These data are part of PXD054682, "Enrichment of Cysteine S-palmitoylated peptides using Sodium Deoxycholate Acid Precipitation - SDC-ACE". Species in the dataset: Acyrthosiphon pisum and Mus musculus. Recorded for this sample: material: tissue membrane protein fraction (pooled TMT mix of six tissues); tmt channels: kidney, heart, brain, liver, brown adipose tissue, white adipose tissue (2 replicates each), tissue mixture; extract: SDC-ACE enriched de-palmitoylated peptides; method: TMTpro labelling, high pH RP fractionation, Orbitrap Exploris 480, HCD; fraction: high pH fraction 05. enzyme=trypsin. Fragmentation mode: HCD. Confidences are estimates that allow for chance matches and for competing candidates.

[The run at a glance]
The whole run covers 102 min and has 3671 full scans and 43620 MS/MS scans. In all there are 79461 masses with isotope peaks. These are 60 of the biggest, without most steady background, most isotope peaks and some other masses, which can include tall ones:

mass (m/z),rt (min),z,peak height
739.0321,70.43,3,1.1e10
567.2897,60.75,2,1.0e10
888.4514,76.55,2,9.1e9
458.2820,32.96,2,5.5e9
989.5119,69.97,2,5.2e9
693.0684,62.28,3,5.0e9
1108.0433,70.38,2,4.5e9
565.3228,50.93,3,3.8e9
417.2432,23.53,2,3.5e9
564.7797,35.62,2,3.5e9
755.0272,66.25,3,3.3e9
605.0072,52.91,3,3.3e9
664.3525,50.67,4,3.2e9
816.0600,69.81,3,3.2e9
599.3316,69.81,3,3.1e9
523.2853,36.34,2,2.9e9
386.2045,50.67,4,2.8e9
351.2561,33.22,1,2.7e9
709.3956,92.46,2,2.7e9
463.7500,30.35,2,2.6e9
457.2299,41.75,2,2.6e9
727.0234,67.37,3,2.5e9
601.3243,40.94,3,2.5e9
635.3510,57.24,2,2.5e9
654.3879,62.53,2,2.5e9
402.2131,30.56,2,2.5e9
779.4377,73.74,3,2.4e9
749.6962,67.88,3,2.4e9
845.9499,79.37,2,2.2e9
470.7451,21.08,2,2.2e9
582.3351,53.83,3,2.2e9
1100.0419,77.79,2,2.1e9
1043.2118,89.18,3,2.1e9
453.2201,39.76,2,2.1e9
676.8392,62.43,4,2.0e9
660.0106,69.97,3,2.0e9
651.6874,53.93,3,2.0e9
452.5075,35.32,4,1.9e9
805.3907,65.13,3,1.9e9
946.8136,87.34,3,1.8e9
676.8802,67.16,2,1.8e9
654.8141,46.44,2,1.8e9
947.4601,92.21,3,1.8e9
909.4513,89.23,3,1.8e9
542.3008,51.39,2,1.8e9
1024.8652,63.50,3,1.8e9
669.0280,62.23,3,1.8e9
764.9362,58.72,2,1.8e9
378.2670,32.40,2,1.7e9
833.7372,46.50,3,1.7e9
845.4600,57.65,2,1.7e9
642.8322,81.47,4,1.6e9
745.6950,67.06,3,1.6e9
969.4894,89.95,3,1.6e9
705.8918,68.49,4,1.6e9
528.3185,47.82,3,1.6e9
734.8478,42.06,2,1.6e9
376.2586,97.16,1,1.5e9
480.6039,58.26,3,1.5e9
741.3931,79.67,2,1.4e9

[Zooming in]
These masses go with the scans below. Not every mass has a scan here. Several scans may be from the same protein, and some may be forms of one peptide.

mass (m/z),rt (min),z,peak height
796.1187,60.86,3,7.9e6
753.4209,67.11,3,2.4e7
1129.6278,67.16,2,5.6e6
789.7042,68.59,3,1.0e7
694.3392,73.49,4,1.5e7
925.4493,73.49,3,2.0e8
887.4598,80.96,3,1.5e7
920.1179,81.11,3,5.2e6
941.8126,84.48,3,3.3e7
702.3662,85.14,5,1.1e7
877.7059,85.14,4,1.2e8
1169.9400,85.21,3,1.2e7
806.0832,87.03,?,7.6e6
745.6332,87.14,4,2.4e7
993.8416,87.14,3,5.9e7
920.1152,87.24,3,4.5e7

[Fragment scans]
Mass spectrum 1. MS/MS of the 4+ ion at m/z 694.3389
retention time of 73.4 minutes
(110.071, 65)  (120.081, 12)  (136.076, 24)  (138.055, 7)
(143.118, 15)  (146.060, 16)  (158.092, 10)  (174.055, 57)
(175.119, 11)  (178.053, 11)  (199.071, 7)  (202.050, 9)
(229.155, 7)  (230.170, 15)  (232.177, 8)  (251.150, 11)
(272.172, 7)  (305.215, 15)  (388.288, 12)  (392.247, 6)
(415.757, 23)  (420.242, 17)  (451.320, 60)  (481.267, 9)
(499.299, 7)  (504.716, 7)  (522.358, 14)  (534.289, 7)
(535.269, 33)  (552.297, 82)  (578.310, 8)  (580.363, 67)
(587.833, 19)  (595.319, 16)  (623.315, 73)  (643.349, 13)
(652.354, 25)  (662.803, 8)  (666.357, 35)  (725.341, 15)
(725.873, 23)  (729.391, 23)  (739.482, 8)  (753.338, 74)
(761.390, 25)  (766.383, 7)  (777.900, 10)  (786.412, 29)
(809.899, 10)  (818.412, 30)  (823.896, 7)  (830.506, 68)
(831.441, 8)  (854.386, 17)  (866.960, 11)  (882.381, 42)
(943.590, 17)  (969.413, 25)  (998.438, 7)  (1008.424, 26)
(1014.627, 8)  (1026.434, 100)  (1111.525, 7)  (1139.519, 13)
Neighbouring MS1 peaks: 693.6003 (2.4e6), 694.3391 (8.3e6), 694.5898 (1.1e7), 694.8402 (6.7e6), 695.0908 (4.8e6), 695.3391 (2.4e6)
Proposed peptide: [TMTpro]-DDW[Dioxidation]ESGLNAM[Oxidation]EC[Carbamidomethyl]ALHLEK[TMTpro] - highly likely, 90%
Fragment matches: y1+ (451.320); y2+ (580.363); y4+ (830.506); y4++ (415.757); y5+ (943.590); y6+ (1014.627); y7++ (587.833); y8++ (652.354); y9++ (725.873); y10++ (761.390); y11++ (818.412); b1+ (420.242); b2+ (535.269); b3+ (753.338); b4+ (882.381); b5+ (969.413); b6+ (1026.434); b7+ (1139.519); y8-H2O++ (643.349); y10-CH4SO++ (729.391); y11-CH4SO++ (786.412); y11-NH3++ (809.899); y16-H2O++ (1111.525); b6-H2O+ (1008.424); a1+ (392.247); a3+ (725.341); a4+ (854.386); a6+ (998.438); LH internal (251.150); Imm-H (110.071); whole tag (305.215)

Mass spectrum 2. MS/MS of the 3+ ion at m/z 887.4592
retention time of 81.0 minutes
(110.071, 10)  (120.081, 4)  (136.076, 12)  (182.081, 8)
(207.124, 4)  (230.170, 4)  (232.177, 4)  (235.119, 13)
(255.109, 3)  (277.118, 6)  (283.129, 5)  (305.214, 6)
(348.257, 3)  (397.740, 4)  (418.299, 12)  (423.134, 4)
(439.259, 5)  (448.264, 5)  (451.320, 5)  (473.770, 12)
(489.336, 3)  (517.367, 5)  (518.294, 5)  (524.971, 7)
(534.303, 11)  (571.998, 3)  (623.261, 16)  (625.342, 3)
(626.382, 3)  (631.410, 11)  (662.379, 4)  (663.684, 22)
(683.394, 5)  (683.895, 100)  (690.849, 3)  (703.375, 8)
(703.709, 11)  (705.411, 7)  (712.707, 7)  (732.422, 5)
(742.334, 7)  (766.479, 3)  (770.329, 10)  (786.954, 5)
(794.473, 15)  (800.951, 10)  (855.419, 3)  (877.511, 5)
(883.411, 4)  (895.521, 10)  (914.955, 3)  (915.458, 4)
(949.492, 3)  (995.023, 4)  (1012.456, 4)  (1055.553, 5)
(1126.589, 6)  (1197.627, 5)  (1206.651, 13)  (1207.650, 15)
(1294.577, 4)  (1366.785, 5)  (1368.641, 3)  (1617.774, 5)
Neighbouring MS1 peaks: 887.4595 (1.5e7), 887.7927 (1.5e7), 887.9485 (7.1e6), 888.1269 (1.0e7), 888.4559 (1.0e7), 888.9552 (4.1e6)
Proposed peptide: [TMTpro]-LATDK[TMTpro]NDPHLC[Carbamidomethyl]DFIETY - almost certain, 99%
Fragment matches: y1+ (182.081); y2+ (283.129); y10+ (1294.577); b1+ (418.299); b2+ (489.336); b4+ (705.411); b6++ (626.382); b7+ (1366.785); b7++ (683.895); b8++ (732.422); b9++ (800.951); b12++ (995.023); C[Carbamidomethyl]DF internal (423.134); PHLC[Carbamidomethyl]D internal (623.261); DK[TMTpro]N internal (662.379); PHLC[Carbamidomethyl]DF internal (770.329); Imm-H (110.071); Imm-F (120.081); Imm-Y (136.076); whole tag (305.214)

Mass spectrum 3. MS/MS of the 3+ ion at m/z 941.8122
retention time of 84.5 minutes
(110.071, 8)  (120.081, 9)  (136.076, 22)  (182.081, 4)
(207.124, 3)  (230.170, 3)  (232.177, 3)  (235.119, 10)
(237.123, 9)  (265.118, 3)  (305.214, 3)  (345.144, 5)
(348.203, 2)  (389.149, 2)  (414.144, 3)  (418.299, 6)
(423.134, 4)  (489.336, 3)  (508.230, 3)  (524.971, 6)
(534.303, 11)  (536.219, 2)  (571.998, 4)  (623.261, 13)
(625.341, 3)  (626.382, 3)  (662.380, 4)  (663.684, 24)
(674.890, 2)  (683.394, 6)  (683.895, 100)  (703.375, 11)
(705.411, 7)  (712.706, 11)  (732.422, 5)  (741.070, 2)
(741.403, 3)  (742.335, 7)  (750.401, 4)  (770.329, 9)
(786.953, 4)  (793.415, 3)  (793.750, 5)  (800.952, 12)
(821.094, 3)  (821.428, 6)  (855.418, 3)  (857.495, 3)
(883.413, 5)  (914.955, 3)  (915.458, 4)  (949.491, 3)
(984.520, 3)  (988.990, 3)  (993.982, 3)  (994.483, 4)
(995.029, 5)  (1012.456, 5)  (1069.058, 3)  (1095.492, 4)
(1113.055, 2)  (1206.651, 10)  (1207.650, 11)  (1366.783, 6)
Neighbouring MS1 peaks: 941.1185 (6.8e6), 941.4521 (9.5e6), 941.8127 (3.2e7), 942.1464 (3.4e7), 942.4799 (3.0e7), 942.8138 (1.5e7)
Compared with scan 2, this peptide measures about 163.06 Da heavier. Shared peaks include that scan's b4+, b6++, b7+, b7++, b8++, b9++, b12++ and y1+.
Proposed peptide: [TMTpro]-LATDK[TMTpro]NDPHLC[Carbamidomethyl]DFIETYY - almost certain, 99%
Fragment matches: y1+ (182.081); y2+ (345.144); b1+ (418.299); b2+ (489.336); b4+ (705.411); b6++ (626.382); b7+ (1366.783); b7++ (683.895); b8++ (732.422); b9++ (800.952); b10++ (857.495); b12++ (995.029); b7-H2O++ (674.890); PH-CO internal (207.124); PH internal (235.119); TY-CO internal (237.123); TY internal (265.118); PHL internal (348.203); LC[Carbamidomethyl]D internal (389.149); C[Carbamidomethyl]DF internal (423.134); PHLC[Carbamidomethyl] internal (508.230); LC[Carbamidomethyl]DF internal (536.219); PHLC[Carbamidomethyl]D internal (623.261); DK[TMTpro]N internal (662.380); PHLC[Carbamidomethyl]DF internal (770.329); Imm-H (110.071); Imm-F (120.081); Imm-Y (136.076); whole tag (305.214)

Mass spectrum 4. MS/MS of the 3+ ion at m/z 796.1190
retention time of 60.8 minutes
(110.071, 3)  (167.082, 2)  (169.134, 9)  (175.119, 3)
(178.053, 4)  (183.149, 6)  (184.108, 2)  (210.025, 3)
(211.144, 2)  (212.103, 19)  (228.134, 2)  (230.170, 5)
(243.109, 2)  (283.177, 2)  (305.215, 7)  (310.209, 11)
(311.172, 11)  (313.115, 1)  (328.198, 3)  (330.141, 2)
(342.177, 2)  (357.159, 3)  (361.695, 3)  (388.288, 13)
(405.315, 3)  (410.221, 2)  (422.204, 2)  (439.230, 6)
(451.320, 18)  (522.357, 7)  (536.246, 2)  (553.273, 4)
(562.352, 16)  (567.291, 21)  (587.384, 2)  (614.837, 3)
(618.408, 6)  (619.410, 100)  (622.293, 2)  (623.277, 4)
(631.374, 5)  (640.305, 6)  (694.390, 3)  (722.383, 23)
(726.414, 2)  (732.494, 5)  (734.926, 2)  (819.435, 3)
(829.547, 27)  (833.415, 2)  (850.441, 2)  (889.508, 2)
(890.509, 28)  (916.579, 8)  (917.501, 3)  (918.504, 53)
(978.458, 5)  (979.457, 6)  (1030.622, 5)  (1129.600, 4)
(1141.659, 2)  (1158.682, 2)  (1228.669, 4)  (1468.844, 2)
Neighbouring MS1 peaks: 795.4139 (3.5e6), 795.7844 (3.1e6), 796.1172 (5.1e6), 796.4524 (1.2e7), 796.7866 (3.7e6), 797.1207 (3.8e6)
Proposed peptide: K[TMTpro]EC[Carbamidomethyl]PVPNVQNSPIPAK[TMTpro] - almost certain, 99%
Fragment matches: y1+ (451.320); y2+ (522.357); y3+ (619.410); y3++ (310.209); y4+ (732.494); y5+ (829.547); y6+ (916.579); y7+ (1030.622); y8+ (1158.682); y11+ (1468.844); y11++ (734.926); b2+ (562.352); b3+ (722.383); b3++ (361.695); b4+ (819.435); b4++ (410.221); b5+ (918.504); b7+ (1129.600); b8+ (1228.669); b8++ (614.837); y8-NH3+ (1141.659); y11-NH3++ (726.414); a1+ (405.315); a3+ (694.390); a5+ (890.509); PI-CO internal (183.149); PN-CO internal (184.108); PI internal (211.144); PN internal (212.103); VQ internal (228.134); QN internal (243.109); VPN internal (311.172); QNS internal (330.141); NVQ internal (342.177); C[Carbamidomethyl]PV internal (357.159); PNVQ internal (439.230); PNVQN internal (553.273); PNVQNS internal (640.305); whole tag (305.215)

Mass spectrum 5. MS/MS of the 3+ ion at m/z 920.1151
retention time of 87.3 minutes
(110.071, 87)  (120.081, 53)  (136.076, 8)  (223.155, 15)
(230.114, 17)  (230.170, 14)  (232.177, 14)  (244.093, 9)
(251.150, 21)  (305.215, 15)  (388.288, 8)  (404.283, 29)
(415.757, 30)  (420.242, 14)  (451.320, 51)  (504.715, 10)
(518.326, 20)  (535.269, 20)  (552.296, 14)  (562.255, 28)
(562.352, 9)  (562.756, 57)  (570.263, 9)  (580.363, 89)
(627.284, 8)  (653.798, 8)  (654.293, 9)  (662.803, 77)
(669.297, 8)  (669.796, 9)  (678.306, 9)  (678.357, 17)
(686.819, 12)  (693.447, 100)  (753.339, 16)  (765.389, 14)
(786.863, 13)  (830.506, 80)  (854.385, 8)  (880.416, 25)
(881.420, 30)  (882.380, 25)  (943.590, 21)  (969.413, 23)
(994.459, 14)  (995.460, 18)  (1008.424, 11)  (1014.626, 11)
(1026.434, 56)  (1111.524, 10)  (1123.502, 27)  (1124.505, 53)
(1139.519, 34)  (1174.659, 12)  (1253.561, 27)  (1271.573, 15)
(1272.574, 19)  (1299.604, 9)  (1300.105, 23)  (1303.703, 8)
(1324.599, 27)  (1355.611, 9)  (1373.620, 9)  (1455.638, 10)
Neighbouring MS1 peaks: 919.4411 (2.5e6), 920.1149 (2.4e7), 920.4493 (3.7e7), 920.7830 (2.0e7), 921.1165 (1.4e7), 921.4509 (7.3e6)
Relative to scan 1, this peptide measures about 16.00 Da lighter. Recurring here: scan 1's b6+, b7+, y1+, y2+, y4+, y4++, y5+ and y6+.
Proposed peptide: [TMTpro]-DDW[Dioxidation]ESGLNAMEC[Carbamidomethyl]ALHLEK[TMTpro] - highly likely, 90%
Fragment matches: y1+ (451.320); y2+ (580.363); y3+ (693.447); y4+ (830.506); y4++ (415.757); y5+ (943.590); y6+ (1014.626); y7+ (1174.659); y8+ (1303.703); b1+ (420.242); b2+ (535.269); b3+ (753.339); b4+ (882.380); b5+ (969.413); b6+ (1026.434); b7+ (1139.519); b8+ (1253.561); b9+ (1324.599); b10+ (1455.638); y2-H2O+ (562.352); b6-H2O+ (1008.424); a4+ (854.385); a7+ (1111.524); LH-CO internal (223.155); LH internal (251.150); Imm-H (110.071); whole tag (305.215)

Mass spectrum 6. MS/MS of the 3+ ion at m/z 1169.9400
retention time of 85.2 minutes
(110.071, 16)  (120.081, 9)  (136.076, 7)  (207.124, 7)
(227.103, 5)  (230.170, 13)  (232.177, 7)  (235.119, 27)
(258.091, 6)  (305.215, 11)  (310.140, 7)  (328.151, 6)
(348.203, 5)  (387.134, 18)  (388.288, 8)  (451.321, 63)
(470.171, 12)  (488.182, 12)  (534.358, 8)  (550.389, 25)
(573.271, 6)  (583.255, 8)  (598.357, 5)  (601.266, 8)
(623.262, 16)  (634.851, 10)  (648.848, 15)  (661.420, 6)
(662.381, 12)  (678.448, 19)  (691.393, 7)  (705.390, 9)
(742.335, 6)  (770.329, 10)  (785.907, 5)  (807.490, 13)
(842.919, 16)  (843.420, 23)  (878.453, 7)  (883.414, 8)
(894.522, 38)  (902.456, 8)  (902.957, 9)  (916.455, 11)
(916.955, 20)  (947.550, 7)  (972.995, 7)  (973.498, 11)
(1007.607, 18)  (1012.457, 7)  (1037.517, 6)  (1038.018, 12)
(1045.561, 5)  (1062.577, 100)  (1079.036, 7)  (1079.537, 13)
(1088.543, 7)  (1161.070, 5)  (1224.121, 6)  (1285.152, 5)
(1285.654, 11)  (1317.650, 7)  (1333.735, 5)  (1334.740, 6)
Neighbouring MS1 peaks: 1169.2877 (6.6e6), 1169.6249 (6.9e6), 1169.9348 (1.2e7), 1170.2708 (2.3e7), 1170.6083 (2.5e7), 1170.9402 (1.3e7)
Proposed peptide: LATDK[TMTpro]NDPHLC[Carbamidomethyl]DFIETYYLSEQVK[TMTpro] - almost certain, 99%
Fragment matches: y1+ (451.321); y2+ (550.389); y3+ (678.448); y4+ (807.490); y5+ (894.522); y6+ (1007.607); y8+ (1333.735); b6+ (947.550); b7+ (1062.577); b9++ (648.848); b10++ (705.390); b12++ (842.919); b13++ (916.455); b14++ (972.995); b15++ (1037.517); y3-NH3+ (661.420); b16-H2O++ (1079.036); b16-NH3++ (1079.537); b17-NH3++ (1161.070); PH-CO internal (207.124); PH internal (235.119); PHL internal (348.203); PHLC[Carbamidomethyl]D internal (623.262); DK[TMTpro]N internal (662.381); PHLC[Carbamidomethyl]DF internal (770.329); Imm-H (110.071); Imm-F (120.081); Imm-Y (136.076); whole tag (305.215); b12++ 13C (843.420); b13++ 13C (916.955); b14++ 13C (973.498); b15++ 13C (1038.018); y8+ 13C (1334.740)

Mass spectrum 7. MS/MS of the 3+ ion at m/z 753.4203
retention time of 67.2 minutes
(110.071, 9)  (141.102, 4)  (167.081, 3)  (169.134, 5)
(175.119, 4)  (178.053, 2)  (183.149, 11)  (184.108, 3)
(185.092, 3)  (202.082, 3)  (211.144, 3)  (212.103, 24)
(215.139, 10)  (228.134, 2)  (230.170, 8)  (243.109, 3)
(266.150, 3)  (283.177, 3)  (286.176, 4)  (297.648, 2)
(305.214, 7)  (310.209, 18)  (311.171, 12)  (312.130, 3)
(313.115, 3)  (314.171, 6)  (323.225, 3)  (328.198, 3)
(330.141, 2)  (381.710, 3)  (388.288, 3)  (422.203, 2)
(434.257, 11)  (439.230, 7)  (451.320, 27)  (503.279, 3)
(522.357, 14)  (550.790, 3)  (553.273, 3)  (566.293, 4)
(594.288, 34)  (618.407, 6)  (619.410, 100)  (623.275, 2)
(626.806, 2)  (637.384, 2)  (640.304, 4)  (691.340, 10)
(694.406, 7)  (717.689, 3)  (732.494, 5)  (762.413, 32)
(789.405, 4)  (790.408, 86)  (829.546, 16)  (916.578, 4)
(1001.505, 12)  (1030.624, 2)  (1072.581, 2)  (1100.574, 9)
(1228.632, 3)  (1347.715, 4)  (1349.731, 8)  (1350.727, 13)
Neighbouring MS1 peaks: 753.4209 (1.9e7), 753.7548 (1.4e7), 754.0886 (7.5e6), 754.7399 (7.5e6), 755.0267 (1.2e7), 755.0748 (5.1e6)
Relative to scan 4, this peptide measures about 128.10 Da lighter. The peaks in common include that scan's y1+, y2+, y3+, y3++, y4+, y5+, y6+ and y7+. Moved by the same mass: that scan's b2+ to 434.257 (b1+ here), b3+ to 594.288 (b2+ here), b4+ to 691.340 (b3+ here), b5+ to 790.408 (b4+ here), b7+ to 1001.505 (b6+ here).
Proposed peptide: [TMTpro]-EC[Carbamidomethyl]PVPNVQNSPIPAK[TMTpro] - almost certain, 99%
Fragment matches: y1+ (451.320); y2+ (522.357); y3+ (619.410); y3++ (310.209); y4+ (732.494); y5+ (829.546); y6+ (916.578); y7+ (1030.624); b1+ (434.257); b2+ (594.288); b3+ (691.340); b4+ (790.408); b6+ (1001.505); b7+ (1100.574); b8+ (1228.632); a2+ (566.293); a4+ (762.413); a7+ (1072.581); SP-H2O internal (167.081); PI-CO internal (183.149); PN-CO internal (184.108); SP internal (185.092); NS internal (202.082); PI internal (211.144); PN internal (212.103); VQ internal (228.134); QN internal (243.109); VPN internal (311.171); QNS-H2O internal (312.130); QNS internal (330.141); PNVQ internal (439.230); PNVQN internal (553.273); PNVQNS internal (640.304); whole tag (305.214)

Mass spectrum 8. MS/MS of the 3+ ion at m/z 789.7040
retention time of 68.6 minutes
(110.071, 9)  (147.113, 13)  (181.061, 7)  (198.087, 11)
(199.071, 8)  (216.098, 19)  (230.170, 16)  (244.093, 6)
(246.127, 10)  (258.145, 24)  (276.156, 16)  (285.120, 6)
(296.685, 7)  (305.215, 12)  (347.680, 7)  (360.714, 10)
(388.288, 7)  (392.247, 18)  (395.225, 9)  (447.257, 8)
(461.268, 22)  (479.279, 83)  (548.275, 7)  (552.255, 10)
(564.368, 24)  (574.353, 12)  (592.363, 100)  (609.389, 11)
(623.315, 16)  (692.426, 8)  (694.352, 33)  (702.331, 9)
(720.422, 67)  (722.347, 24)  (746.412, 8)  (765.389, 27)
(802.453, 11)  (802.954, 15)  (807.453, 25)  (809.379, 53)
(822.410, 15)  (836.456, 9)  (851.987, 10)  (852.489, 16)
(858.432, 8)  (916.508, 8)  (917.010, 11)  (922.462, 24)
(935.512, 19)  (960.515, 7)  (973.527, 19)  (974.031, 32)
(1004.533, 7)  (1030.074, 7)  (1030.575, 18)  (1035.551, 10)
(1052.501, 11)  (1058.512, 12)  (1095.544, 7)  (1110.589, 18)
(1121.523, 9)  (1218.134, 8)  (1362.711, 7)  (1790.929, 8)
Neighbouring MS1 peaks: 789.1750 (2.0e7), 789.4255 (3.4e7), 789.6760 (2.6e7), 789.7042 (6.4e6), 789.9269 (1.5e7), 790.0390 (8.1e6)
Proposed peptide: unidentified

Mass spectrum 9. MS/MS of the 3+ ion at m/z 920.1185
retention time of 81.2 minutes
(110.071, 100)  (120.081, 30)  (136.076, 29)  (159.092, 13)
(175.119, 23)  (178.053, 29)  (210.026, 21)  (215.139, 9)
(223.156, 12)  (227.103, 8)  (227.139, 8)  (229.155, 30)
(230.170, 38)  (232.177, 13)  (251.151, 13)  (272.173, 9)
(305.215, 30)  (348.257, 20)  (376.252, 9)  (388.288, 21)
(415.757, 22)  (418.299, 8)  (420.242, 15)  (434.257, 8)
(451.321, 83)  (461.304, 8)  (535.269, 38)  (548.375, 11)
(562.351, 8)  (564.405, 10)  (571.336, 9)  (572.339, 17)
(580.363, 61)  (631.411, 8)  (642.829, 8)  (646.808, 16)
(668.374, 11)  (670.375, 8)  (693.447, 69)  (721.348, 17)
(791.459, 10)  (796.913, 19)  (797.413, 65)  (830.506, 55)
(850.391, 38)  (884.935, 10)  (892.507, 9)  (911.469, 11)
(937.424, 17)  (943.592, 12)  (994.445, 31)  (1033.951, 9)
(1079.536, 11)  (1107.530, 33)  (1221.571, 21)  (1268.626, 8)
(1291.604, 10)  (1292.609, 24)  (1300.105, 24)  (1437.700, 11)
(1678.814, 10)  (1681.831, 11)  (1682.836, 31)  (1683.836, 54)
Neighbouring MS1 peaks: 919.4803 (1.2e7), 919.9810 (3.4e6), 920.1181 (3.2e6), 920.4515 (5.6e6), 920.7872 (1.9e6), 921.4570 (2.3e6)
The same precursor as scan 5, but 6 min earlier. A modification may sit on another residue here, which would move the fragments between the two sites. The peaks in common include that scan's b1+, b2+, y1+, y2+, y3+, y4+, y4++ and y5+.
Proposed peptide: [TMTpro]-DDWESGLNAM[Dioxidation]EC[Carbamidomethyl]ALHLEK[TMTpro] - highly likely, 85%
Fragment matches: y1+ (451.321); y2+ (580.363); y3+ (693.447); y4+ (830.506); y4++ (415.757); y5+ (943.592); y13++ (911.469); b1+ (420.242); b2+ (535.269); b3+ (721.348); b4+ (850.391); b5+ (937.424); b6+ (994.445); b7+ (1107.530); b8+ (1221.571); b9+ (1292.609); y2-H2O+ (562.351); a7+ (1079.536); LH-CO internal (223.156); LH internal (251.151); Imm-H (110.071); Imm-W (159.092); whole tag (305.215)

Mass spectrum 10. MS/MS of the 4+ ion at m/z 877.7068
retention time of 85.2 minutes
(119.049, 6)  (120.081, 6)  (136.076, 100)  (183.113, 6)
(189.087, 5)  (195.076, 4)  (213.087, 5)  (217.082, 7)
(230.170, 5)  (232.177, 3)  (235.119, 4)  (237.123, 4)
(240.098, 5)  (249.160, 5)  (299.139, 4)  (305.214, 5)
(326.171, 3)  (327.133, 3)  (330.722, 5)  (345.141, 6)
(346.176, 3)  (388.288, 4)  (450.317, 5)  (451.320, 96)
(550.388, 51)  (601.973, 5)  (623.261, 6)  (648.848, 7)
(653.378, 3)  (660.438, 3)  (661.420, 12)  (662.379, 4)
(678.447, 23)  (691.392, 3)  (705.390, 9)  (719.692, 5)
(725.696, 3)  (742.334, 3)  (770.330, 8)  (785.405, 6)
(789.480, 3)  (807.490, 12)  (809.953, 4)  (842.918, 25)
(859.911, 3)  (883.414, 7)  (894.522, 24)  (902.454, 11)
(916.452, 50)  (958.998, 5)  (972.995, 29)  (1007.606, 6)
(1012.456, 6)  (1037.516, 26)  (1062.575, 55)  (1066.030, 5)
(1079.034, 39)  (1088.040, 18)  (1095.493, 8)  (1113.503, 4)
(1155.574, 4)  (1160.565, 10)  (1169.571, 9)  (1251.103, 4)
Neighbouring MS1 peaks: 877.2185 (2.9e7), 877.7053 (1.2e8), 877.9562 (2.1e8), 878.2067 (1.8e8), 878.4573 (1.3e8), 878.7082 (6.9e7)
The same neutral mass as scan 6, in a different charge state and at about the same time. The peaks in common include that scan's b14++, b15++, y1+, y2+, y3+, y4+, y5+ and y6+.
Proposed peptide: LATDK[TMTpro]NDPHLC[Carbamidomethyl]DFIETYYLSEQVK[TMTpro] - almost certain, 99%
Fragment matches: y1+ (451.320); y2+ (550.388); y3+ (678.447); y4+ (807.490); y5+ (894.522); y6+ (1007.606); b7+ (1062.575); b9++ (648.848); b10++ (705.390); b11++ (785.405); b12++ (842.918); b13++ (916.452); b14++ (972.995); b15++ (1037.516); b16++ (1088.040); b16+++ (725.696); b17++ (1169.571); b18++ (1251.103); y3-H2O+ (660.438); y3-NH3+ (661.420); y4-H2O+ (789.480); b16-H2O++ (1079.034); b17-H2O++ (1160.565); TD-CO internal (189.087); DP internal (213.087); TD internal (217.082); PH internal (235.119); YY-CO internal (299.139); YY internal (327.133); SEQ internal (345.141); PHLC[Carbamidomethyl]D internal (623.261); DK[TMTpro]N internal (662.379); PHLC[Carbamidomethyl]DF internal (770.330); Imm-F (120.081); Imm-Y (136.076); whole tag (305.214)

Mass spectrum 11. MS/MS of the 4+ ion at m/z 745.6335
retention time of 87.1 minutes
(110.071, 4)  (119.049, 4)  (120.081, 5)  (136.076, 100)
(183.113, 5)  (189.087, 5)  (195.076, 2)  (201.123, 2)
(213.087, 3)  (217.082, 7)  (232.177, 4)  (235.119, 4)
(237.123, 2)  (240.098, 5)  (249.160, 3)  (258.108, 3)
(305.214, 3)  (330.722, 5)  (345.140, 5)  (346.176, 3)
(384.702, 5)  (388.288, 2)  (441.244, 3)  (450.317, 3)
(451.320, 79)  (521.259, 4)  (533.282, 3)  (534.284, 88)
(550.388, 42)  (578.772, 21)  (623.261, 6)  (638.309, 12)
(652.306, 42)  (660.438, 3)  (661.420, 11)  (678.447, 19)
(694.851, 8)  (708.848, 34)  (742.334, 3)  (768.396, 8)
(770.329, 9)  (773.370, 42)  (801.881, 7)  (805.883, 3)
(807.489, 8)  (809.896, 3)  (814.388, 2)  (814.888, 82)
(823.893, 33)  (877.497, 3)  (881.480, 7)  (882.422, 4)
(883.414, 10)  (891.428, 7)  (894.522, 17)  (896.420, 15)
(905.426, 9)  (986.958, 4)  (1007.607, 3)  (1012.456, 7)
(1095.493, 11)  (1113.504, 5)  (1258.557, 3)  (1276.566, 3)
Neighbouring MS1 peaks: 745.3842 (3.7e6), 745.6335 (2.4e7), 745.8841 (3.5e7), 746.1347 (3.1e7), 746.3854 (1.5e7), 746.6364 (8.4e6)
Against scan 10, the neutral mass is about 528.29 Da lighter. The peaks in common include that scan's y1+, y2+, y3+, y4+, y5+ and y6+. Moved by the same mass, divided by the ion's charge: that scan's b7+ to 534.284 (b2+ here), b9++ to 384.702 (b4++ here), b10++ to 441.244 (b5++ here), b11++ to 521.259 (b6++ here), b12++ to 578.772 (b7++ here).
Proposed peptide: [TMTpro]-NDPHLC[Carbamidomethyl]DFIETYYLSEQVK[TMTpro] - almost certain, 99%
Fragment matches: y1+ (451.320); y2+ (550.388); y3+ (678.447); y4+ (807.489); y5+ (894.522); y6+ (1007.607); b2+ (534.284); b4+ (768.396); b4++ (384.702); b5+ (881.480); b5++ (441.244); b6++ (521.259); b7++ (578.772); b8++ (652.306); b9++ (708.848); b10++ (773.370); b11++ (823.893); b12++ (905.426); b13++ (986.958); y3-H2O+ (660.438); y3-NH3+ (661.420); y5-NH3+ (877.497); b11-H2O++ (814.888); b12-H2O++ (896.420); LS-H2O internal (183.113); SE-CO internal (189.087); LS internal (201.123); DP internal (213.087); SE internal (217.082); PH internal (235.119); EQ-H2O internal (240.098); EQ internal (258.108); SEQ internal (345.140); PHLC[Carbamidomethyl]D internal (623.261); PHLC[Carbamidomethyl]DF internal (770.329); Imm-H (110.071); Imm-F (120.081); Imm-Y (136.076); whole tag (305.214)

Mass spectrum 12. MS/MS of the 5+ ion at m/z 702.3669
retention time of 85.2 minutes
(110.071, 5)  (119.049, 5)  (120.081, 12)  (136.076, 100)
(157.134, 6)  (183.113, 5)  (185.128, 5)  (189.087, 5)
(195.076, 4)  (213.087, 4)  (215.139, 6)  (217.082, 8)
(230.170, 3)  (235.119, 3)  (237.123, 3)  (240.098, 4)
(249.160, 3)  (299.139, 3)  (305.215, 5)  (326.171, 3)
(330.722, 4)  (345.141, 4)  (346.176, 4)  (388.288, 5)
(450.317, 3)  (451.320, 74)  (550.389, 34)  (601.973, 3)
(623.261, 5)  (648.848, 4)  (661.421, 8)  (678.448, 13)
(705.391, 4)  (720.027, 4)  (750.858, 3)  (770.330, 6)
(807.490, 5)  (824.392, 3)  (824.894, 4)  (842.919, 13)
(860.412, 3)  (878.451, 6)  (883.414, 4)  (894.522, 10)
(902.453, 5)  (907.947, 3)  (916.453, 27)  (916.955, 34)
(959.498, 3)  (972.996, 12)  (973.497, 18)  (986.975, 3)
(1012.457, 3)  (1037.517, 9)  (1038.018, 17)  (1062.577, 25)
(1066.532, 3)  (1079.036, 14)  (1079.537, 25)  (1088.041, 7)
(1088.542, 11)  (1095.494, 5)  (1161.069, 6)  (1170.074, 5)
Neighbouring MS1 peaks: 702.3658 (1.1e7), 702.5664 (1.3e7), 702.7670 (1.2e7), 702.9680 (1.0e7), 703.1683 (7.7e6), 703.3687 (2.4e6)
Same neutral mass as scan 10, at another charge and at about the same time. Recurring here: scan 10's b14++, b15++, b16++, y1+, y2+, y3+, y4+ and y5+.
Proposed peptide: LATDK[TMTpro]NDPHLC[Carbamidomethyl]DFIETYYLSEQVK[TMTpro] - almost certain, 99%
Fragment matches: y1+ (451.320); y2+ (550.389); y3+ (678.448); y4+ (807.490); y5+ (894.522); b2+ (185.128); b7+ (1062.577); b9++ (648.848); b10++ (705.391); b12++ (842.919); b13++ (916.453); b14++ (972.996); b15++ (1037.517); b16++ (1088.041); y3-NH3+ (661.421); b13-NH3++ (907.947); b16-H2O++ (1079.036); b16-NH3++ (1079.537); b17-NH3++ (1161.069); a2+ (157.134); TD-CO internal (189.087); DP internal (213.087); TD internal (217.082); PH internal (235.119); SEQ internal (345.141); PHLC[Carbamidomethyl]D internal (623.261); PHLC[Carbamidomethyl]DF internal (770.330); Imm-H (110.071); Imm-F (120.081); Imm-Y (136.076); whole tag (305.215); b13++ 13C (916.955); b14++ 13C (973.497); b15++ 13C (1038.018); b16++ 13C (1088.542)

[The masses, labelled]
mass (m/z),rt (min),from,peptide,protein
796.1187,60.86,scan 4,K[TMTpro]EC[Carbamidomethyl]PVPNVQNSPIPAK[TMTpro],Aak1
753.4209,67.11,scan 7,[TMTpro]-EC[Carbamidomethyl]PVPNVQNSPIPAK[TMTpro],Aak1
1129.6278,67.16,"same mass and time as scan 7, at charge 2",[TMTpro]-EC[Carbamidomethyl]PVPNVQNSPIPAK[TMTpro],Aak1
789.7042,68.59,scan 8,not assigned,-
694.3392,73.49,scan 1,[TMTpro]-DDW[Dioxidation]ESGLNAM[Oxidation]EC[Carbamidomethyl]ALHLEK[TMTpro],Fth1
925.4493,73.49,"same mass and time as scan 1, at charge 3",[TMTpro]-DDW[Dioxidation]ESGLNAM[Oxidation]EC[Carbamidomethyl]ALHLEK[TMTpro],Fth1
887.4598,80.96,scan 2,[TMTpro]-LATDK[TMTpro]NDPHLC[Carbamidomethyl]DFIETY,Fth1
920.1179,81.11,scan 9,[TMTpro]-DDWESGLNAM[Dioxidation]EC[Carbamidomethyl]ALHLEK[TMTpro],Fth1
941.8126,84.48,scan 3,[TMTpro]-LATDK[TMTpro]NDPHLC[Carbamidomethyl]DFIETYY,Fth1
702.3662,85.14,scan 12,LATDK[TMTpro]NDPHLC[Carbamidomethyl]DFIETYYLSEQVK[TMTpro],Fth1
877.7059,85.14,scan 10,LATDK[TMTpro]NDPHLC[Carbamidomethyl]DFIETYYLSEQVK[TMTpro],Fth1
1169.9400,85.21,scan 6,LATDK[TMTpro]NDPHLC[Carbamidomethyl]DFIETYYLSEQVK[TMTpro],Fth1
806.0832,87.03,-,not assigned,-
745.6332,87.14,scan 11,[TMTpro]-NDPHLC[Carbamidomethyl]DFIETYYLSEQVK[TMTpro],Fth1
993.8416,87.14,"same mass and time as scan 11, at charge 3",[TMTpro]-NDPHLC[Carbamidomethyl]DFIETYYLSEQVK[TMTpro],Fth1
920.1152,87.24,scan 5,[TMTpro]-DDW[Dioxidation]ESGLNAMEC[Carbamidomethyl]ALHLEK[TMTpro],Fth1

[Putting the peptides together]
- Scans 1, 2, 3, 5, 6, 9, 10, 11 and 12: 5 peptides of Ferritin heavy chain (Fth1, P09528). These scans cover residues 92-109 and 121-144 of its 182 residues.
- Scans 4 and 7: 2 peptides of AP2-associated protein kinase 1 (Aak1, Q3UHJ0). These scans cover residues 317-332 of its 959 residues.